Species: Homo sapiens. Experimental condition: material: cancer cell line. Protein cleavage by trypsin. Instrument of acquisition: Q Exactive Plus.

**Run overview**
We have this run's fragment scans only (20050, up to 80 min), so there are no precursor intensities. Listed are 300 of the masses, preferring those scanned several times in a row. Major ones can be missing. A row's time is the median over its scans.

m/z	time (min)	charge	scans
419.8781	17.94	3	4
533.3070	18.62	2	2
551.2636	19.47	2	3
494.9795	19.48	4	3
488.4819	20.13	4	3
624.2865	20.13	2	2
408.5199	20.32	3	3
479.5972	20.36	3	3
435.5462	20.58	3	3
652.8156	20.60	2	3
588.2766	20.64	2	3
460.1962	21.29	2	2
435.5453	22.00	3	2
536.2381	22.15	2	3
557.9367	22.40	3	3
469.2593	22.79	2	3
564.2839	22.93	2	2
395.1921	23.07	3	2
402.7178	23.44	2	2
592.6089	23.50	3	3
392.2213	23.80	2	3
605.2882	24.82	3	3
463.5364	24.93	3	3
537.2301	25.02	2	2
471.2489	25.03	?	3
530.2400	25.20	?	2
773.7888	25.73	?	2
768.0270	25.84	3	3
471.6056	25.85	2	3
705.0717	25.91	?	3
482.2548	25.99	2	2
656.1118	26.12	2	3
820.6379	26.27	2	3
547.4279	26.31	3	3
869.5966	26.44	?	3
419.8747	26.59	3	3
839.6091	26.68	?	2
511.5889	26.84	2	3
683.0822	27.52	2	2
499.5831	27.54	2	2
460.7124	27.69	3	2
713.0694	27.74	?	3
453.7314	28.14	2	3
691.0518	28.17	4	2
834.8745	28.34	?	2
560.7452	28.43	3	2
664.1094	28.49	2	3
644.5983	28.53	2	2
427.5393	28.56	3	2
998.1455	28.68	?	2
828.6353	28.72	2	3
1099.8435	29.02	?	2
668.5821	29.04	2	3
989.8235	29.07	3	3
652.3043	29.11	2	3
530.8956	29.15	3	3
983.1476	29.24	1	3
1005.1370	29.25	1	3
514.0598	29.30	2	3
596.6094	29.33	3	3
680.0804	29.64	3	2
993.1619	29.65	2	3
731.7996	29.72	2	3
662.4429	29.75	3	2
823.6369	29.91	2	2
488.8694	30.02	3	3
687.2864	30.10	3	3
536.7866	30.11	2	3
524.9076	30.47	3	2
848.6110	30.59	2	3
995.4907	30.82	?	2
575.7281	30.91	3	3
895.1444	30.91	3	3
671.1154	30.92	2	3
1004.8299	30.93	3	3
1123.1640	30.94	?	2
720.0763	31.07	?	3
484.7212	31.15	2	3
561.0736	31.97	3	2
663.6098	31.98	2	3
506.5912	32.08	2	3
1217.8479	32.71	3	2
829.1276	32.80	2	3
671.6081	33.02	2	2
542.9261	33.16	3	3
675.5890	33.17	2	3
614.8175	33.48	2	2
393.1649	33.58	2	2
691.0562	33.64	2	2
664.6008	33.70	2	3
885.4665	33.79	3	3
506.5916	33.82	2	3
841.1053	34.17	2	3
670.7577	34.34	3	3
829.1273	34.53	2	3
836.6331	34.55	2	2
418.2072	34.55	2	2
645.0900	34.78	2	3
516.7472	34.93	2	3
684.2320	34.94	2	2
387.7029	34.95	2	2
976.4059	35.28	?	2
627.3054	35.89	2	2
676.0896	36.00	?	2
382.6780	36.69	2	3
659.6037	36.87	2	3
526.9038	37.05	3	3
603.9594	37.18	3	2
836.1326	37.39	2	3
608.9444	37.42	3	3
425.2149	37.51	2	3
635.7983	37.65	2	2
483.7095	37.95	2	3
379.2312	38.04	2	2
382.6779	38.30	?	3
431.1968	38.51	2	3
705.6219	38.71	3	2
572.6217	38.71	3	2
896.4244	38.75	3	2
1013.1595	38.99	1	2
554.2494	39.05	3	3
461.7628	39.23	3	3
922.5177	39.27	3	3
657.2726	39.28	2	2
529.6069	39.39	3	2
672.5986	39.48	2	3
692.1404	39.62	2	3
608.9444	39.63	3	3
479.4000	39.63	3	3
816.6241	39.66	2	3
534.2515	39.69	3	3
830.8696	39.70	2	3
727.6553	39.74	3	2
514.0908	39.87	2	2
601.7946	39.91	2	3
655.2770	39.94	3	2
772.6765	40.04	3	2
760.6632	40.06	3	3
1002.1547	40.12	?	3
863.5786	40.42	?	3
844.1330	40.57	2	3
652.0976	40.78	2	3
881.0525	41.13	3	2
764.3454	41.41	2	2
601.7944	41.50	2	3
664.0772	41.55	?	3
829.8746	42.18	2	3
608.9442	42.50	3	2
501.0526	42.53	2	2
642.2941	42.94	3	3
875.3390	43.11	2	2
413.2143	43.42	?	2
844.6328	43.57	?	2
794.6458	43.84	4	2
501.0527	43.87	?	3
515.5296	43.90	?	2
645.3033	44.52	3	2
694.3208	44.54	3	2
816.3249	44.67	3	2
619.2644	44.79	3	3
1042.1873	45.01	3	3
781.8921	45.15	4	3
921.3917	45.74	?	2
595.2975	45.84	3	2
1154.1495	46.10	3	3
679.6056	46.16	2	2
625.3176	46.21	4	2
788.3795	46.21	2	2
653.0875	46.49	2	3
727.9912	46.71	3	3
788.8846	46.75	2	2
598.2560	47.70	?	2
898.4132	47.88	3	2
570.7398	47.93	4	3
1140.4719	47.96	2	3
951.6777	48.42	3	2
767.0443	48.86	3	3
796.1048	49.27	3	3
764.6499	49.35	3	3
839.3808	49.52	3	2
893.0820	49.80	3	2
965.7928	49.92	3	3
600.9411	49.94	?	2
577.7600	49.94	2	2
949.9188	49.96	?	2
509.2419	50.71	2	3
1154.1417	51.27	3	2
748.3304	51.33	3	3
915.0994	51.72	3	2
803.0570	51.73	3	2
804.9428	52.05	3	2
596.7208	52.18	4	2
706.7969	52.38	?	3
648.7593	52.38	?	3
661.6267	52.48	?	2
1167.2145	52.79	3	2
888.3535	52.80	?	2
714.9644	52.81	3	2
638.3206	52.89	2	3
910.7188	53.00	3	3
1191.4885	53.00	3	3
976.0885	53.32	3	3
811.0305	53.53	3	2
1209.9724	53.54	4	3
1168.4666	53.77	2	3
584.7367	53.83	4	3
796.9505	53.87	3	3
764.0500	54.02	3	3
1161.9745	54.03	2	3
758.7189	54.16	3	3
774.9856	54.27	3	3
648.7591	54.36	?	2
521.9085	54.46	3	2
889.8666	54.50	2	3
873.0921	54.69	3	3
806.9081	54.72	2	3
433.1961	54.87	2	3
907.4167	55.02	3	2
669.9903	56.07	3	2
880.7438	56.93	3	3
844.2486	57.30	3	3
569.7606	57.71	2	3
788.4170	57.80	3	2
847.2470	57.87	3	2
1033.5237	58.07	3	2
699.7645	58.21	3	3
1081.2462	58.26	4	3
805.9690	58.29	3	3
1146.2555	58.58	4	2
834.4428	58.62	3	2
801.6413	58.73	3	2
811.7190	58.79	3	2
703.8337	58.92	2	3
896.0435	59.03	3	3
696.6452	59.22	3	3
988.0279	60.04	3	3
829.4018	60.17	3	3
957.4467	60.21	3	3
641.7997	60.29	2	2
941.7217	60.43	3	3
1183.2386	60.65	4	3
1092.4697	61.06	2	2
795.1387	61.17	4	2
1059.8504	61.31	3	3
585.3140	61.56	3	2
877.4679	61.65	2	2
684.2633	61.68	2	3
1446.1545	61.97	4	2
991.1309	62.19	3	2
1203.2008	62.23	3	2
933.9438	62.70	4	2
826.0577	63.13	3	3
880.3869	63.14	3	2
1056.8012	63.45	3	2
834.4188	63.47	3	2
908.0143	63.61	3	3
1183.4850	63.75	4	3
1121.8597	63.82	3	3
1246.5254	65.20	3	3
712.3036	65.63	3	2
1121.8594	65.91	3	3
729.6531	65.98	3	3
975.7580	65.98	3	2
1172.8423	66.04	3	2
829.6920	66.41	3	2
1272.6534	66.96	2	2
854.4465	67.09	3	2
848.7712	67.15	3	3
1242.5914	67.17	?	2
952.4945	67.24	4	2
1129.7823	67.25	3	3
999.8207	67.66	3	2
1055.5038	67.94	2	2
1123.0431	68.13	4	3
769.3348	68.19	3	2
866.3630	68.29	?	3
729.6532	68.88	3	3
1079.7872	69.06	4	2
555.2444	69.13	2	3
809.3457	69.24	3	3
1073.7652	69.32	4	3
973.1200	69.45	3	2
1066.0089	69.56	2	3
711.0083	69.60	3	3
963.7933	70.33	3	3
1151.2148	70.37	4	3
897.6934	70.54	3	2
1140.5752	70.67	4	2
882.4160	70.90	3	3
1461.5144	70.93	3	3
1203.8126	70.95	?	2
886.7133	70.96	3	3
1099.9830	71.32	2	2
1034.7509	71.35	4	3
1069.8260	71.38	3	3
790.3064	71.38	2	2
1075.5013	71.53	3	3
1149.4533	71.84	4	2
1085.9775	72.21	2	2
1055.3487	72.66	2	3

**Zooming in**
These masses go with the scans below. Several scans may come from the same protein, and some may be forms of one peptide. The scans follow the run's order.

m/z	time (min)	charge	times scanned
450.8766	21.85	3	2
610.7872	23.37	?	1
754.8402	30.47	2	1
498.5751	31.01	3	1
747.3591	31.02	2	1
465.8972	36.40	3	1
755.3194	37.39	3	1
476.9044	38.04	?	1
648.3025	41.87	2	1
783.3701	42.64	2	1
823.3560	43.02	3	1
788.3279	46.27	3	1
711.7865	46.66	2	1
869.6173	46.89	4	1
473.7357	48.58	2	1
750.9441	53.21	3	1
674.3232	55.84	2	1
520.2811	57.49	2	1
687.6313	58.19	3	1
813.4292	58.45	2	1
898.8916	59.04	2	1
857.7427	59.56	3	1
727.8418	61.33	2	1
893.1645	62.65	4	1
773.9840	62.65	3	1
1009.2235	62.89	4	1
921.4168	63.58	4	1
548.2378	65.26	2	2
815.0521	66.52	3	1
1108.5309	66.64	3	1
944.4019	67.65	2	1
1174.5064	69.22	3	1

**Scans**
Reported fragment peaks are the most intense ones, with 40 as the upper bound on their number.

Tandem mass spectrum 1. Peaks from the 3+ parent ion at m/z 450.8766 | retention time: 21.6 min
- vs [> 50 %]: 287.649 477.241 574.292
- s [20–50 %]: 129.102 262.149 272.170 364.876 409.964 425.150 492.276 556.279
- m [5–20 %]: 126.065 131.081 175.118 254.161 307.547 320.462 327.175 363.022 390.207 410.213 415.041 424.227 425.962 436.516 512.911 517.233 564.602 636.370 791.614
Likeliest peptide: SRT(+79.97)PPSAPSQSR [0.55]; else S(+79.97)RTPPSAPSQSR [0.40]
The peaks do not settle the modification site.
Interpreted peaks (first sequence):
175.118 → y1
262.149 → y2
287.649 → y5 2+
327.175 → b3-H3PO4
390.207 → y3
424.227 → b4-H3PO4
425.150 → b3
477.241 → y4
556.279 → y5-H2O
574.292 → y5

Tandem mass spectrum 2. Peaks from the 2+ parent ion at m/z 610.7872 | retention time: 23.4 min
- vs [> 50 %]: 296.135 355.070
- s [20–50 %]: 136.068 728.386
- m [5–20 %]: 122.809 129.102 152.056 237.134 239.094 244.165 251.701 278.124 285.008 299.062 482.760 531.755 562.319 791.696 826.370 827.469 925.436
Likeliest peptide: SAHVTVSGGT(+79.97)PK [0.50]; else SAHVTVS(+79.97)GGTPK [0.35]; else SAHVT(+79.97)VSGGTPK [0.05]
The peaks do not settle the modification site.
Interpreted peaks (first sequence):
129.102 → y1-H2O
237.134 → int HV
244.165 → y2
278.124 → b3-H2O
296.135 → b3
482.760 → y10-H3PO4 2+
531.755 → y10 2+
728.386 → y8-H3PO4
826.370 → y8
827.469 → y9-H3PO4
925.436 → y9

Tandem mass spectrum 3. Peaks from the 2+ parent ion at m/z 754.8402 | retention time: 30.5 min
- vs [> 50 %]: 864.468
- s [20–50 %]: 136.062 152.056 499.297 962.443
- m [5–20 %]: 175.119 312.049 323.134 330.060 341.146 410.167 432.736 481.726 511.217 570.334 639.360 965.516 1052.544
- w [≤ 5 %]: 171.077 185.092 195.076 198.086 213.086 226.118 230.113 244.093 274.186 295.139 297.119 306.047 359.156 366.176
Likeliest peptide: ETQSTPQS(+79.97)APQVR [0.99]
Interpreted peaks:
175.119 → y1
213.086 → b2-H2O
226.118 → int PQ
230.113 → int TQ
274.186 → y2
341.146 → b3-H2O
359.156 → b3
432.736 → y8-H3PO4 2+
481.726 → y8 2+
499.297 → y4
570.334 → y5
639.360 → y6-H3PO4
864.468 → y8-H3PO4
962.443 → y8
965.516 → y9-H3PO4
1052.544 → y10-H3PO4

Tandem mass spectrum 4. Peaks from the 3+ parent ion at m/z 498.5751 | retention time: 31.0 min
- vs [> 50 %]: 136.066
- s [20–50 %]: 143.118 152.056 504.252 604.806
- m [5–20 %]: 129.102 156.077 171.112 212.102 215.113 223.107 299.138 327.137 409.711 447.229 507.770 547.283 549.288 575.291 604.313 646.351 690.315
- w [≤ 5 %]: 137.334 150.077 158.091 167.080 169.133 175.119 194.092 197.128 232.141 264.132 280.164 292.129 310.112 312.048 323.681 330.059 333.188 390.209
Likeliest peptide: GLQT(+79.97)PVKDAGGGTGR [0.99]
Interpreted peaks:
143.118 → a2
158.091 → y1-NH3
171.112 → b2
175.119 → y1
215.113 → y2-NH3
232.141 → y2
333.188 → y3
390.209 → y4
409.711 → y9 2+
447.229 → y5
504.252 → y6
507.770 → y11 2+
549.288 → y12-H3PO4 2+
575.291 → y7
690.315 → y8

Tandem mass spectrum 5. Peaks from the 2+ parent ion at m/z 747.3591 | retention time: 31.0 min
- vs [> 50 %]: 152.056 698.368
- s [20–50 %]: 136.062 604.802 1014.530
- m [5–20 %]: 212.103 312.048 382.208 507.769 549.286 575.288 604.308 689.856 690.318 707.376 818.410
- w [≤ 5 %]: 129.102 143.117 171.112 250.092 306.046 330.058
Same neutral mass as scan 4, in a different charge state and at about the same time. Shared peaks include scan 4's b2, y7, y8 and y11 2+.
Likeliest peptide: GLQT(+79.97)PVKDAGGGTGR [0.90]
Interpreted peaks:
143.117 → a2
171.112 → b2
382.208 → b4-H3PO4
507.769 → y11 2+
549.286 → y12-H3PO4 2+
575.288 → y7
690.318 → y8
698.368 → precursor-H3PO4 2+
818.410 → y9
1014.530 → y11

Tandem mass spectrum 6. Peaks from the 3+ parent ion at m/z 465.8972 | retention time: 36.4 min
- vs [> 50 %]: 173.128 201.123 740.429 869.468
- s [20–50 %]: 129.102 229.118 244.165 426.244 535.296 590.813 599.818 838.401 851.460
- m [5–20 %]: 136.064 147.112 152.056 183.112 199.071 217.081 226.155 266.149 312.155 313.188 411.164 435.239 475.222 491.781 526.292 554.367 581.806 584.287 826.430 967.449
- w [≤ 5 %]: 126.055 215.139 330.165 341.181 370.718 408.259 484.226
Likeliest peptide: none found

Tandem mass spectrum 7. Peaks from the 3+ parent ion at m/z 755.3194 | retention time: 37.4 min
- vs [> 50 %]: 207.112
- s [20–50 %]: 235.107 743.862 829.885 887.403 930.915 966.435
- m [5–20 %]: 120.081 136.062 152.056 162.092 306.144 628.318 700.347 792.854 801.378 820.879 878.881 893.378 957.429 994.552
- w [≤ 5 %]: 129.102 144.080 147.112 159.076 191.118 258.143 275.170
Likeliest peptide: SFASDGDSGTC(+57.02)SPLRHS(+79.97)FQK [0.60]; else SFASDGDSGTC(+57.02)S(+79.97)PLRHSFQK [0.30]
The peaks do not settle the modification site.
Interpreted peaks (first sequence):
120.081 → imm(F)
129.102 → y1-H2O
147.112 → y1
159.076 → int AS
207.112 → a2
235.107 → b2
258.143 → y2-NH3
275.170 → y2
306.144 → b3
628.318 → y5-H3PO4
700.347 → y12-H3PO4 2+
743.862 → y13-H3PO4 2+
792.854 → y13 2+
801.378 → y14-H3PO4 2+
829.885 → y15-H3PO4 2+
878.881 → y15 2+
887.403 → y16-H3PO4 2+
930.915 → y17-H3PO4 2+
966.435 → y18-H3PO4 2+
994.552 → y8-H3PO4

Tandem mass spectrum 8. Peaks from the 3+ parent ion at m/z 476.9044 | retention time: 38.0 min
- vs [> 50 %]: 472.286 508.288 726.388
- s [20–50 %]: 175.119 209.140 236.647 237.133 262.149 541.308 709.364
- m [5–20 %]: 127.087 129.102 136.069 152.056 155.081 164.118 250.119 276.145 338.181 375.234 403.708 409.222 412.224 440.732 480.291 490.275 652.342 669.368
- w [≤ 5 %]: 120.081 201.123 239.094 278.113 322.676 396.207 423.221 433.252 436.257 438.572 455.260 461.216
Likeliest peptide: HVTLGPGQS(+79.97)PLSR [0.99]
Interpreted peaks:
127.087 → int GP-CO
155.081 → int GP
175.119 → y1
201.123 → int VT
209.140 → a2
236.647 → y4 2+
237.133 → b2
262.149 → y2
322.676 → b7-H2O 2+
338.181 → b3
375.234 → y3
412.224 → y8-H3PO4 2+
433.252 → b4-H2O
440.732 → y9-H3PO4 2+
455.260 → y4-NH3
461.216 → y8 2+
472.286 → y4
480.291 → a5
490.275 → b5-H2O
508.288 → b5
541.308 → y5-H3PO4
669.368 → y6-H3PO4
726.388 → y7-H3PO4

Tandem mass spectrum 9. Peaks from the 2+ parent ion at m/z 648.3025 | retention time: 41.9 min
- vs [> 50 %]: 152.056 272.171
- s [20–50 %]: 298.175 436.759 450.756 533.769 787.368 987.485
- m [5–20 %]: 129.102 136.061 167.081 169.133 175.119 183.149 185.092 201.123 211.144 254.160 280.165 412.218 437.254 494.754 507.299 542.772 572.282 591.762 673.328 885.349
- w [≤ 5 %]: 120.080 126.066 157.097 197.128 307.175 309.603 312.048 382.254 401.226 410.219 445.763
Likeliest peptide: LPSLNTGSSS(+79.97)PR [0.85]; else LPSLNTGS(+79.97)SSPR [0.10]; else LPSLNTGSS(+79.97)SPR [0.05]
The peaks do not settle the modification site.
Interpreted peaks (first sequence):
157.097 → int PS-CO
167.081 → int PS-H2O
175.119 → y1
183.149 → a2
185.092 → int PS
201.123 → int SL
211.144 → b2
254.160 → y2-H2O
272.171 → y2
280.165 → b3-H2O
298.175 → b3
412.218 → int PSLN
542.772 → y11-H3PO4 2+
572.282 → y6-H3PO4
591.762 → y11 2+
673.328 → y7-H3PO4
787.368 → y8-H3PO4
885.349 → y8
987.485 → y10-H3PO4

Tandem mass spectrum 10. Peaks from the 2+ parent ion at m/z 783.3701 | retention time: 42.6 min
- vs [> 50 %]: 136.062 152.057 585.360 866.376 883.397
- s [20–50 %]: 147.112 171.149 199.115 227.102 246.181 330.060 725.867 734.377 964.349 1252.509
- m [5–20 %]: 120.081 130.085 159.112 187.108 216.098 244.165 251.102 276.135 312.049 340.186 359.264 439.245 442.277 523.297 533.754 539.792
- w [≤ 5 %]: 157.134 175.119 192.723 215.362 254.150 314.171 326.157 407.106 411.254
Likeliest peptide: no reliable match

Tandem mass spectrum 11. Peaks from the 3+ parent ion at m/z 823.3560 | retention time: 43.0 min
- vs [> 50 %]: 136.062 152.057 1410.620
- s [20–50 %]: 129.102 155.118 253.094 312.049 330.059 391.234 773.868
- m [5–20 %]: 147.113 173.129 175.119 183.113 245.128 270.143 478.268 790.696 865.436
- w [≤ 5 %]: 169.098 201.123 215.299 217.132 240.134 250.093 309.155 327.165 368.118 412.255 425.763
Likeliest peptide: SIS(+79.97)GTSTSEKPN(+0.98)SMDTANTSPFK [0.85]; else none of these [0.15]
Interpreted peaks:
129.102 → y1-H2O
147.113 → y1
173.129 → a2
183.113 → b2-H2O
201.123 → b2
270.143 → b3-H3PO4
327.165 → b4-H3PO4
368.118 → b3
391.234 → y3
478.268 → y4
790.696 → precursor-H3PO4 3+
865.436 → y8
1410.620 → y13

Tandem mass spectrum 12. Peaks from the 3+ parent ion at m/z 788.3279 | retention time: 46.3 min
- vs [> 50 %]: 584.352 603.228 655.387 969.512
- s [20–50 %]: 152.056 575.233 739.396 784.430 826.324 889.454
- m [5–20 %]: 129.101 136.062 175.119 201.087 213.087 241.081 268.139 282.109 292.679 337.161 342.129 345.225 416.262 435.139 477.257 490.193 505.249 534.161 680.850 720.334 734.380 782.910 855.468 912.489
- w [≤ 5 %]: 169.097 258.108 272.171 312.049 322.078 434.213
Likeliest peptide: (-17.03)-QRS(+79.97)PAPGS(+79.97)PDEEGGAEAPAAGIR [0.99]
Interpreted peaks:
169.097 → int PA
175.119 → y1
201.087 → int AE
213.087 → int PD
258.108 → int GAE
268.139 → b2
292.679 → y6 2+
322.078 → int PGS(+79.97)
337.161 → b3-H3PO4
342.129 → b6-NH3 2+
345.225 → y3
416.262 → y4
434.213 → b4-H3PO4
435.139 → b3
505.249 → b5-H3PO4
534.161 → int PGS(+79.97)PD
575.233 → a5
584.352 → y6
603.228 → b5
655.387 → y7
720.334 → y15 2+
784.430 → y8
826.324 → b8-H3PO4
855.468 → y9
912.489 → y10
969.512 → y11

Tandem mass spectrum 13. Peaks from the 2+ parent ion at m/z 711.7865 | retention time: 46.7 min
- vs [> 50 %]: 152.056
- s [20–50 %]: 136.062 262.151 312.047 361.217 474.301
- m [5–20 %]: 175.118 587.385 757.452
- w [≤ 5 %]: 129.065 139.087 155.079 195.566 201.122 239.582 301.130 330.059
Likeliest peptide: DGGS(+79.97)GNS(+79.97)TIIVSR [0.75]; else DGGS(+79.97)GNST(+79.97)IIVSR [0.25]
The peaks do not settle the modification site.
Interpreted peaks (first sequence):
175.118 → y1
262.151 → y2
361.217 → y3
474.301 → y4
587.385 → y5
757.452 → y7-H3PO4

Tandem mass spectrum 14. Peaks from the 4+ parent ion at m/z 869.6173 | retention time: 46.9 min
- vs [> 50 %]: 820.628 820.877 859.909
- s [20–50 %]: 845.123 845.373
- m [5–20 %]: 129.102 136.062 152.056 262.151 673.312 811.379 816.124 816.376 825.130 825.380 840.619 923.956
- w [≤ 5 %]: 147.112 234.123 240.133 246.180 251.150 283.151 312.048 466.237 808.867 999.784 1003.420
Likeliest peptide: GS(+79.97)RPMSMYETGS(+79.97)GQKPYLPMGEASRPEESR [0.15]; else GS(+79.97)RPMS(+79.97)MYETGSGQKPYLPMGEASRPEESR [0.10]; else GS(+79.97)RPMSMY(+79.97)ETGSGQKPYLPMGEASRPEESR [0.10]; else GS(+79.97)RPMSMYET(+79.97)GSGQKPYLPMGEASRPEESR [0.10]; else none of these [0.55]
The peaks do not settle the modification site.
Interpreted peaks (first sequence):
262.151 → y2
283.151 → b3-H3PO4
466.237 → y8 2+
673.312 → y12 2+
811.379 → y14 2+
845.123 → precursor-H3PO4 4+
845.373 → precursor-H3PO4 4+ M+1
859.909 → y15 2+
923.956 → y16 2+

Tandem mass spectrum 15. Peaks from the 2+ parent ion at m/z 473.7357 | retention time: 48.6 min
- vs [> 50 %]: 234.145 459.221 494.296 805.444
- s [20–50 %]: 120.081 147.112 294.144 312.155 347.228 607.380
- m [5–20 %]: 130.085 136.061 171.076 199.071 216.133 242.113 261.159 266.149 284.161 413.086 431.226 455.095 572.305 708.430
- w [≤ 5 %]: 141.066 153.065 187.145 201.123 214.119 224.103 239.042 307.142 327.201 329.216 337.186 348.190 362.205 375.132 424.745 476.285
Likeliest peptide: AS(+79.97)TIFLSK [0.99]
Interpreted peaks:
120.081 → imm(F)
130.085 → y1-NH3
141.066 → b2-H3PO4
147.112 → y1
201.123 → int LS
216.133 → y2-H2O
234.145 → y2
239.042 → b2
242.113 → b3-H3PO4
261.159 → int IF
329.216 → y3-H2O
347.228 → y3
348.190 → int FLS
362.205 → int TIF
424.745 → precursor-H3PO4 2+
476.285 → y4-H2O
494.296 → y4
607.380 → y5
708.430 → y6

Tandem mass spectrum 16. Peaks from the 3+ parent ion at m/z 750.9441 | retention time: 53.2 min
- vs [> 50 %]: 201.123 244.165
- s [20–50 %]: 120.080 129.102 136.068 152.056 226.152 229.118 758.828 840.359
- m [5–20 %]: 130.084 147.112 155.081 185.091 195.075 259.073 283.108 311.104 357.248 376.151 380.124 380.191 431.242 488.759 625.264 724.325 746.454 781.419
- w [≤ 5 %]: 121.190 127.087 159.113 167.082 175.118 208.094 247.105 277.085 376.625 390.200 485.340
Likeliest peptide: VEM(+15.99)YS(+79.97)GS(+79.97)DDDDDFNKLPK [0.65]; else VEM(+15.99)Y(+79.97)SGS(+79.97)DDDDDFNKLPK [0.25]; else VEM(+15.99)Y(+79.97)S(+79.97)GSDDDDDFNKLPK [0.05]
The peaks do not settle the modification site.
Interpreted peaks (first sequence):
120.080 → imm(F)
129.102 → y1-H2O
130.084 → y1-NH3
147.112 → y1
201.123 → a2
226.152 → y2-H2O
229.118 → b2
244.165 → y2
259.073 → int EM(+15.99)-H2O
277.085 → int EM(+15.99)
283.108 → int M(+15.99)Y-CO
311.104 → int M(+15.99)Y
357.248 → y3
376.151 → b3
431.242 → y7 2+
485.340 → y4
488.759 → y8 2+
724.325 → y13-H3PO4 2+
746.454 → y6

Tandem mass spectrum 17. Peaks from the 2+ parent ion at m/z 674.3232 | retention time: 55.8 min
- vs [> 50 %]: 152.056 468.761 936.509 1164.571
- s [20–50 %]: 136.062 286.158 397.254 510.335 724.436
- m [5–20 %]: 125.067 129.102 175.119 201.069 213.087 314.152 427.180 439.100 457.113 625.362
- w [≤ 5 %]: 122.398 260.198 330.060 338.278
Likeliest peptide: IS(+79.97)MPDVDLHLK [0.99]
Interpreted peaks:
129.102 → y1-H2O
213.087 → int PD
260.198 → y2
314.152 → b3-H3PO4
397.254 → y3
427.180 → int PDVD
468.761 → y8 2+
510.335 → y4
625.362 → y5
724.436 → y6
936.509 → y8

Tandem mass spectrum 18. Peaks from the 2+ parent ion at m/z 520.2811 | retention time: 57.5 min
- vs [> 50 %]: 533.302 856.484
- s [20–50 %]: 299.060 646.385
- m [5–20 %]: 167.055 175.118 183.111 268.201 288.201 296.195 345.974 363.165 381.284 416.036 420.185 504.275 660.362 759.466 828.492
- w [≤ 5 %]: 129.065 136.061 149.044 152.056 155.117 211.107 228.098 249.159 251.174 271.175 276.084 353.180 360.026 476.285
Likeliest peptide: LS(+79.97)LIGSTLR [0.99]
Interpreted peaks:
175.118 → y1
183.111 → b2-H3PO4
271.175 → y2-NH3
288.201 → y2
296.195 → b3-H3PO4
476.285 → y4
533.302 → y5
646.385 → y6
759.466 → y7
828.492 → y8-H3PO4

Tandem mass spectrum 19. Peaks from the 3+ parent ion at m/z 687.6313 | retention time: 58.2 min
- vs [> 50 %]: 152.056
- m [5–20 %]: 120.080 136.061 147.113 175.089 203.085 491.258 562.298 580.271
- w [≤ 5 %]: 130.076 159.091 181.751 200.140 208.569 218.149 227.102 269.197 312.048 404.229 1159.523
Likeliest peptide: MAS(+79.97)NIFGTPEENQASWAK [0.45]; else MASNIFGT(+79.97)PEENQASWAK [0.45]
The peaks do not settle the modification site.
Interpreted peaks (first sequence):
120.080 → imm(F)
147.113 → y1
159.091 → imm(W)
175.089 → a2
200.140 → y2-H2O
203.085 → b2
218.149 → y2
404.229 → y3
491.258 → y4
562.298 → y5
580.271 → y10 2+

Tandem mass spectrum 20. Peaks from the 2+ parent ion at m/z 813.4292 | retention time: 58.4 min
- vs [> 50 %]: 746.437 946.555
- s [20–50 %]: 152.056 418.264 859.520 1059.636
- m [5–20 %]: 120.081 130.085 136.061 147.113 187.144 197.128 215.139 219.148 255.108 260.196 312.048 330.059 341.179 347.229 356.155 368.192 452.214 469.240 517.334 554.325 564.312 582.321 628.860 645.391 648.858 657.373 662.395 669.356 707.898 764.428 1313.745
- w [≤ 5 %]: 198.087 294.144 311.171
Likeliest peptide: LTGS(+79.97)QLSITQVASIK [0.99]
Interpreted peaks:
130.085 → y1-NH3
147.113 → y1
187.144 → a2
197.128 → b2-H2O
215.139 → b2
260.196 → y2
341.179 → b4-H3PO4
347.229 → y3
418.264 → y4
469.240 → b5-H3PO4
517.334 → y5
582.321 → b6-H3PO4
628.860 → y12-H3PO4 2+
645.391 → y6
657.373 → y13-H3PO4 2+
669.356 → b7-H3PO4
707.898 → y14-H3PO4 2+
746.437 → y7
859.520 → y8
946.555 → y9
1059.636 → y10
1313.745 → y13-H3PO4

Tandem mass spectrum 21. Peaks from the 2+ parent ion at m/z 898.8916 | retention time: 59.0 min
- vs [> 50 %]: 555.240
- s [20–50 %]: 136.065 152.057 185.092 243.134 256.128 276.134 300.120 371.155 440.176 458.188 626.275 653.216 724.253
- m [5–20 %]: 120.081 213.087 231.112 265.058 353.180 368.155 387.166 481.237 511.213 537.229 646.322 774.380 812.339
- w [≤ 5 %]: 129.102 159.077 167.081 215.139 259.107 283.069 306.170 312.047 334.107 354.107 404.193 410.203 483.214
Likeliest peptide: LEFQQQLGEAPSDAS(+79.97)P [0.99]
Interpreted peaks:
120.081 → imm(F)
185.092 → y2-H3PO4
215.139 → a2
243.134 → b2
256.128 → y3-H3PO4
265.058 → y2-H2O
276.134 → int FQ
283.069 → y2
300.120 → int PSD
354.107 → y3
371.155 → y4-H3PO4
404.193 → int FQQ
458.188 → y5-H3PO4
555.240 → y6-H3PO4
626.275 → y7-H3PO4
646.322 → b5
653.216 → y6
724.253 → y7
774.380 → b6
812.339 → y9-H3PO4

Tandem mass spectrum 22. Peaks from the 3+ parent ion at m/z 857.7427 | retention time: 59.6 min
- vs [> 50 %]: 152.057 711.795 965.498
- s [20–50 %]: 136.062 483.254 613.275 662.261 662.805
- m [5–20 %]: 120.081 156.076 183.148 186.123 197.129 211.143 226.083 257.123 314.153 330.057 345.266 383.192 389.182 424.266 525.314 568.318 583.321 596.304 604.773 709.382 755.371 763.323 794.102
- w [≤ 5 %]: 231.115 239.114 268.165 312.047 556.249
Likeliest peptide: RGPLTS(+79.97)GSDEENVALPLGDNVLTH [0.45]; else RGPLTSGS(+79.97)DEENVALPLGDNVLTH [0.40]; else none of these [0.15]
The peaks do not settle the modification site.
Interpreted peaks (first sequence):
156.076 → y1
183.148 → int PL-CO
211.143 → int PL
239.114 → y2-H2O
257.123 → y2
268.165 → int GPL
383.192 → int PLGD
424.266 → b4
483.254 → y9 2+
525.314 → b5
556.249 → b11-H3PO4 2+
583.321 → y5
596.304 → int PLGDNV
613.275 → b12-H3PO4 2+
662.261 → b12 2+
662.805 → b13-H3PO4 2+
711.795 → b13 2+
755.371 → y7
965.498 → y9

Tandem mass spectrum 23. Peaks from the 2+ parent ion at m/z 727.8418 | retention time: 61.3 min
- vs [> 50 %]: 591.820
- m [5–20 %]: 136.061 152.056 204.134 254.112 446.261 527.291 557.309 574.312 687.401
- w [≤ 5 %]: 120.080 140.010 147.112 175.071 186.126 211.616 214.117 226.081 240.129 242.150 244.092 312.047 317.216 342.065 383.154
Likeliest peptide: SSS(+79.97)PSEILQELGK [0.98]
Interpreted peaks:
147.112 → y1
175.071 → b2
204.134 → y2
242.150 → int LQ
244.092 → b3-H3PO4
317.216 → y3
342.065 → b3
446.261 → y4
557.309 → y10 2+
574.312 → y5
591.820 → y11-H3PO4 2+
687.401 → y6

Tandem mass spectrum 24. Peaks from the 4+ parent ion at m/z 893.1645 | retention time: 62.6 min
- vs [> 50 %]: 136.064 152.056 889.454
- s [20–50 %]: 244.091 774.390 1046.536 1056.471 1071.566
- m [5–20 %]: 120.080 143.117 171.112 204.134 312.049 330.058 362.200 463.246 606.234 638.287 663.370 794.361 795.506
Likeliest peptide: GISEDSHLESLQDVGQSAAPTFMIS(+79.97)PETVTGTGK [0.60]; else none of these [0.40]
Interpreted peaks:
120.080 → imm(F)
143.117 → a2
171.112 → b2
204.134 → y2
244.091 → int QD
362.200 → y4
463.246 → y5
663.370 → y7
774.390 → y8-H2O
889.454 → y9
1056.471 → y10
1071.566 → y11-H3PO4

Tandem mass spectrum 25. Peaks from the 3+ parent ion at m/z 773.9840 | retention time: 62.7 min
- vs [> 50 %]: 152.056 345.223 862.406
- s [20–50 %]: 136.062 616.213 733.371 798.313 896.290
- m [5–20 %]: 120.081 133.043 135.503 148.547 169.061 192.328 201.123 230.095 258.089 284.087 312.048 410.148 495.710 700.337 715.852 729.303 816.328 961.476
Likeliest peptide: S(+79.97)HES(+79.97)LLSPC(+57.02)STVEC(+57.02)LDLGR [0.80]; else S(+79.97)HESLLS(+79.97)PC(+57.02)STVEC(+57.02)LDLGR [0.05]
The peaks do not settle the modification site.
Interpreted peaks (first sequence):
133.043 → imm(C(cam))
201.123 → int LS
230.095 → int PC(+57.02)-CO
258.089 → int PC(+57.02)
345.223 → y3
616.213 → b5-H3PO4
729.303 → b6-H3PO4
733.371 → y6
816.328 → b7-H3PO4
862.406 → y7
896.290 → b7-H2O
961.476 → y8

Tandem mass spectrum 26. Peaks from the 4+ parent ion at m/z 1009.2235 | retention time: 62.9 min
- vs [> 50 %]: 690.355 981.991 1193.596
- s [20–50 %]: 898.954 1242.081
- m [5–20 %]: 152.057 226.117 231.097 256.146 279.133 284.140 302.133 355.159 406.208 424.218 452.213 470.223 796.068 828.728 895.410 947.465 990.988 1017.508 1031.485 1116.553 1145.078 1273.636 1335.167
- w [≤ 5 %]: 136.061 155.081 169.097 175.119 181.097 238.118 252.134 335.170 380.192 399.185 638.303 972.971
Likeliest peptide: TEAPAPASSTPQEPWPGPTAPS(+79.97)PTSRPPWAVDPAFAER [0.90]
Interpreted peaks:
155.081 → int PG
169.097 → int AP
175.119 → y1
226.117 → int PQ
231.097 → b2
252.134 → int PGP
284.140 → int PW
302.133 → b3
355.159 → int PQE
399.185 → b4
424.218 → int PAPAS
452.213 → b5-H2O
470.223 → b5
690.355 → y6
828.728 → y23 3+
895.410 → b10-H2O
898.954 → y16 2+
981.991 → y18-H3PO4 2+
1017.508 → y19-H3PO4 2+
1116.553 → y21-H3PO4 2+
1145.078 → y22-H3PO4 2+
1193.596 → y23-H3PO4 2+
1335.167 → y25-H3PO4 2+

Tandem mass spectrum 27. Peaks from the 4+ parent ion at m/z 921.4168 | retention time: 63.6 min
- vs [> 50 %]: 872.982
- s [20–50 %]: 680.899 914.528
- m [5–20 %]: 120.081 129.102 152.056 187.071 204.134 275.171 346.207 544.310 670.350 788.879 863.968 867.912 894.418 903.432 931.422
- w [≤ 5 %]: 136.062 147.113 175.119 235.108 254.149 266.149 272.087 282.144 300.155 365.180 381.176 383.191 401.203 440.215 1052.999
Likeliest peptide: EGITGPPADSSKPIGPDDAIDALSSDFTC(+57.02)GS(+79.97)PTAAGK [0.85]; else none of these [0.15]
Interpreted peaks:
120.081 → imm(F)
129.102 → y1-H2O
147.113 → y1
187.071 → b2
204.134 → y2
266.149 → int PPA
275.171 → y3
282.144 → b3-H2O
300.155 → b3
346.207 → y4
381.176 → int PPAD
383.191 → b4-H2O
401.203 → b4
440.215 → b5-H2O
544.310 → y6
670.350 → y8-H3PO4
867.912 → b18 2+
894.418 → b19-H2O 2+
903.432 → b19 2+
931.422 → y10-H3PO4
1052.999 → b22 2+

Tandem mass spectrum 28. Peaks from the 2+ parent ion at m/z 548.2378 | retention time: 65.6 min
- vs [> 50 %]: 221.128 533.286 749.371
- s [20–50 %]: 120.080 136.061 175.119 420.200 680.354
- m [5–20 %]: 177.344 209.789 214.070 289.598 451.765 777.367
Likeliest peptide: TFS(+79.97)FLMNR [0.95]
Interpreted peaks:
120.080 → imm(F)
175.119 → y1
221.128 → a2
420.200 → y3
533.286 → y4
680.354 → y5
749.371 → y6-H3PO4

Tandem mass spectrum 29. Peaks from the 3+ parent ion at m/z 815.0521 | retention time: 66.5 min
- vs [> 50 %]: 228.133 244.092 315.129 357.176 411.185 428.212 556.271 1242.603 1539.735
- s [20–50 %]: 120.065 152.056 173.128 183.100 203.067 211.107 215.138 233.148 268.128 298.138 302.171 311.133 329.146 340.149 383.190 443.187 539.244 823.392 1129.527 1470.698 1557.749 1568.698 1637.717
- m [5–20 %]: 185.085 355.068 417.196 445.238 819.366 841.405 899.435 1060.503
Likeliest peptide: LNEAQPSTIATS(+79.97)MRDSLIDSLT [0.30]; else LNEAQPSTIATSMRDS(+79.97)LIDSLT [0.30]; else LNEAQPSTIAT(+79.97)SMRDSLIDSLT [0.20]; else none of these [0.20]
The peaks do not settle the modification site.
Interpreted peaks (first sequence):
120.065 → y1
203.067 → int DS
211.107 → b2-NH3
215.138 → y2-H2O
228.133 → b2
233.148 → y2
244.092 → int NE
302.171 → y3-H2O
311.133 → int EAQ-H2O
315.129 → int NEA
329.146 → int EAQ
340.149 → b3-NH3
357.176 → b3
411.185 → b4-NH3
417.196 → y4-H2O
428.212 → b4
443.187 → int NEAQ
539.244 → b5-NH3
556.271 → b5
823.392 → b8-H2O
841.405 → b8
899.435 → b17-H3PO4 2+

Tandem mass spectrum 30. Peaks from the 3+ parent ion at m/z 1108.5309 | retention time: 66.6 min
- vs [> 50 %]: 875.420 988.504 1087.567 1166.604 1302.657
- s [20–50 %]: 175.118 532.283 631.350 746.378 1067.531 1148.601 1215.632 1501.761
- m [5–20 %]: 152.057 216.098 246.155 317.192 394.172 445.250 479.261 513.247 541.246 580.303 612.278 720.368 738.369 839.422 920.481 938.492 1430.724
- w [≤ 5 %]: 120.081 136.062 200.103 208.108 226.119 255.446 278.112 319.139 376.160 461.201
Likeliest peptide: TPQGPVSATVEVSS(+79.97)PTGFAQSQVLEDVSQAAR [0.80]; else TPQGPVSATVEVSSPT(+79.97)GFAQSQVLEDVSQAAR [0.10]; else TPQGPVSATVEVS(+79.97)SPTGFAQSQVLEDVSQAAR [0.05]
The peaks do not settle the modification site.
Interpreted peaks (first sequence):
120.081 → imm(F)
175.118 → y1
200.103 → int AQ
216.098 → int QS
226.119 → int PQ
246.155 → y2
317.192 → y3
445.250 → y4
479.261 → int PQGPV
532.283 → y5
580.303 → b6
631.350 → y6
720.368 → b8-H2O
738.369 → b8
746.378 → y7
839.422 → b9
875.420 → y8
920.481 → b10-H2O
938.492 → b10
988.504 → y9
1067.531 → b11
1087.567 → y10
1148.601 → b12-H2O
1166.604 → b12
1215.632 → y11
1302.657 → y12
1430.724 → y13
1501.761 → y14

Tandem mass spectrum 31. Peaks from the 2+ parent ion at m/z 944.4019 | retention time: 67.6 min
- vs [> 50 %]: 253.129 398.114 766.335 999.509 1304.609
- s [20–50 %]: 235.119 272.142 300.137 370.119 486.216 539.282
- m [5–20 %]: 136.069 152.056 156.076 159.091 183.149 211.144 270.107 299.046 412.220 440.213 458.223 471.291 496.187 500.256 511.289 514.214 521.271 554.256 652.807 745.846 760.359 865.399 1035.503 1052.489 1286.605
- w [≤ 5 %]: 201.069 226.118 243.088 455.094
Likeliest peptide: S(+79.97)MVWPGDGLVPDTAEPH [0.99]
Interpreted peaks:
156.076 → y1
159.091 → imm(W)
201.069 → b2-H3PO4
235.119 → y2-H2O
253.129 → y2
270.107 → int PGD
299.046 → b2
300.137 → b3-H3PO4
370.119 → a3
398.114 → b3
440.213 → int PGDGL
486.216 → b4-H3PO4
514.214 → int PDTAE
539.282 → int PGDGLV
554.256 → y5
652.807 → y13 2+
745.846 → y14 2+
766.335 → y7
865.399 → y8
1035.503 → y10
1286.605 → y13-H2O
1304.609 → y13

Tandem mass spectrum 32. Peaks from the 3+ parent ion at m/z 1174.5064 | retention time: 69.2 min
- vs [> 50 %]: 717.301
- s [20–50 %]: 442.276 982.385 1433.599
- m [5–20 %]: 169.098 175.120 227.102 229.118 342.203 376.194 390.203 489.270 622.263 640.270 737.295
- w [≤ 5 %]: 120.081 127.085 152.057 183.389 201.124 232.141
Likeliest peptide: EVIFLGPAPAC(+57.02)PEAWGS(+79.97)PEPGPAESSADMDGSGR [0.90]
Interpreted peaks:
120.081 → imm(F)
169.098 → int PA
175.120 → y1
201.124 → a2
227.102 → int PE
229.118 → b2
232.141 → y2
342.203 → b3
376.194 → y4
489.270 → b4
622.263 → y6
640.270 → y13 2+
717.301 → y15 2+
737.295 → y7
982.385 → y10
1433.599 → y15

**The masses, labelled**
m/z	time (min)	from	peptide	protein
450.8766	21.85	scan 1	SRT(+79.97)PPSAPSQSR (site uncertain)	SRRM2
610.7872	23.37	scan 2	SAHVTVSGGT(+79.97)PK (site uncertain)	NUSAP1
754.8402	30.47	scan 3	ETQSTPQS(+79.97)APQVR	RASAL2
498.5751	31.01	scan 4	GLQT(+79.97)PVKDAGGGTGR	SYNM
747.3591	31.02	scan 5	GLQT(+79.97)PVKDAGGGTGR	SYNM
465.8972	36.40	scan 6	unknown	-
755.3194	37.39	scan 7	SFASDGDSGTC(+57.02)SPLRHS(+79.97)FQK (site uncertain)	ADD1
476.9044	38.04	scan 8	HVTLGPGQS(+79.97)PLSR	SYNM
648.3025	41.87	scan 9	LPSLNTGSSS(+79.97)PR (site uncertain)	TRAFD1
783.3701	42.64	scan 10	unknown	-
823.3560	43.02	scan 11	SIS(+79.97)GTSTSEKPN(+0.98)SMDTANTSPFK	RASAL2
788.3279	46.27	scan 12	(-17.03)-QRS(+79.97)PAPGS(+79.97)PDEEGGAEAPAAGIR	SYNM
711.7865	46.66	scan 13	DGGS(+79.97)GNS(+79.97)TIIVSR (site uncertain)	HUWE1
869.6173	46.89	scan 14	GS(+79.97)RPMSMYETGS(+79.97)GQKPYLPMGEASRPEESR (only a guess)	GIT2, if the peptide is right
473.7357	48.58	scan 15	AS(+79.97)TIFLSK	CCNY (or a close relative)
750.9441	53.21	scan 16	VEM(+15.99)YS(+79.97)GS(+79.97)DDDDDFNKLPK (site uncertain)	EIF5B
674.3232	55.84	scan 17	IS(+79.97)MPDVDLHLK	AHNAK
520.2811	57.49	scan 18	LS(+79.97)LIGSTLR	DOCK10
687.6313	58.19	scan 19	MAS(+79.97)NIFGTPEENQASWAK (site uncertain)	JPT1
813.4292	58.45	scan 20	LTGS(+79.97)QLSITQVASIK	RASAL2
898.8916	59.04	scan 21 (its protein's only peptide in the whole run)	LEFQQQLGEAPSDAS(+79.97)P	BBLN (rests on one peptide)
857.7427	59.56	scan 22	RGPLTS(+79.97)GSDEENVALPLGDNVLTH (site uncertain)	DYNC1LI2
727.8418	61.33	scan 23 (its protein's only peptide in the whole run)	SSS(+79.97)PSEILQELGK	GLS (rests on one peptide)
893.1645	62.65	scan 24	GISEDSHLESLQDVGQSAAPTFMIS(+79.97)PETVTGTGK (uncertain)	MAP4, if the peptide is right
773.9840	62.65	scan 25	S(+79.97)HES(+79.97)LLSPC(+57.02)STVEC(+57.02)LDLGR (site uncertain)	RASAL2
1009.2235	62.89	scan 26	TEAPAPASSTPQEPWPGPTAPS(+79.97)PTSRPPWAVDPAFAER	PDLIM7
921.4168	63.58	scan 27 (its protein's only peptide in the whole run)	EGITGPPADSSKPIGPDDAIDALSSDFTC(+57.02)GS(+79.97)PTAAGK	CAST (rests on one peptide)
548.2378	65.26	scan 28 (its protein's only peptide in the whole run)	TFS(+79.97)FLMNR	ARHGEF28 (rests on one peptide)
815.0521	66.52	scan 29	LNEAQPSTIATS(+79.97)MRDSLIDSLT (site uncertain)	EIF6
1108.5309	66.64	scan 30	TPQGPVSATVEVSS(+79.97)PTGFAQSQVLEDVSQAAR (site uncertain)	SYNM
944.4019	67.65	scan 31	S(+79.97)MVWPGDGLVPDTAEPH	GIT2
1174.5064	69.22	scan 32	EVIFLGPAPAC(+57.02)PEAWGS(+79.97)PEPGPAESSADMDGSGR	SYNM

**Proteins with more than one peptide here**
- Scans 3, 11, 20 and 25: 4 peptides of Ras GTPase-activating protein nGAP (RASAL2, Q9UJF2). These scans cover residues 16-38, 89-107, 733-747 and 751-763 of its 1139 residues.
- Scans 4, 5, 8, 12, 30 and 32: 5 peptides of Synemin (SYNM, O15061). These scans cover residues 595-609, 1042-1064, 1094-1125 and 1173-1219 of its 1565 residues.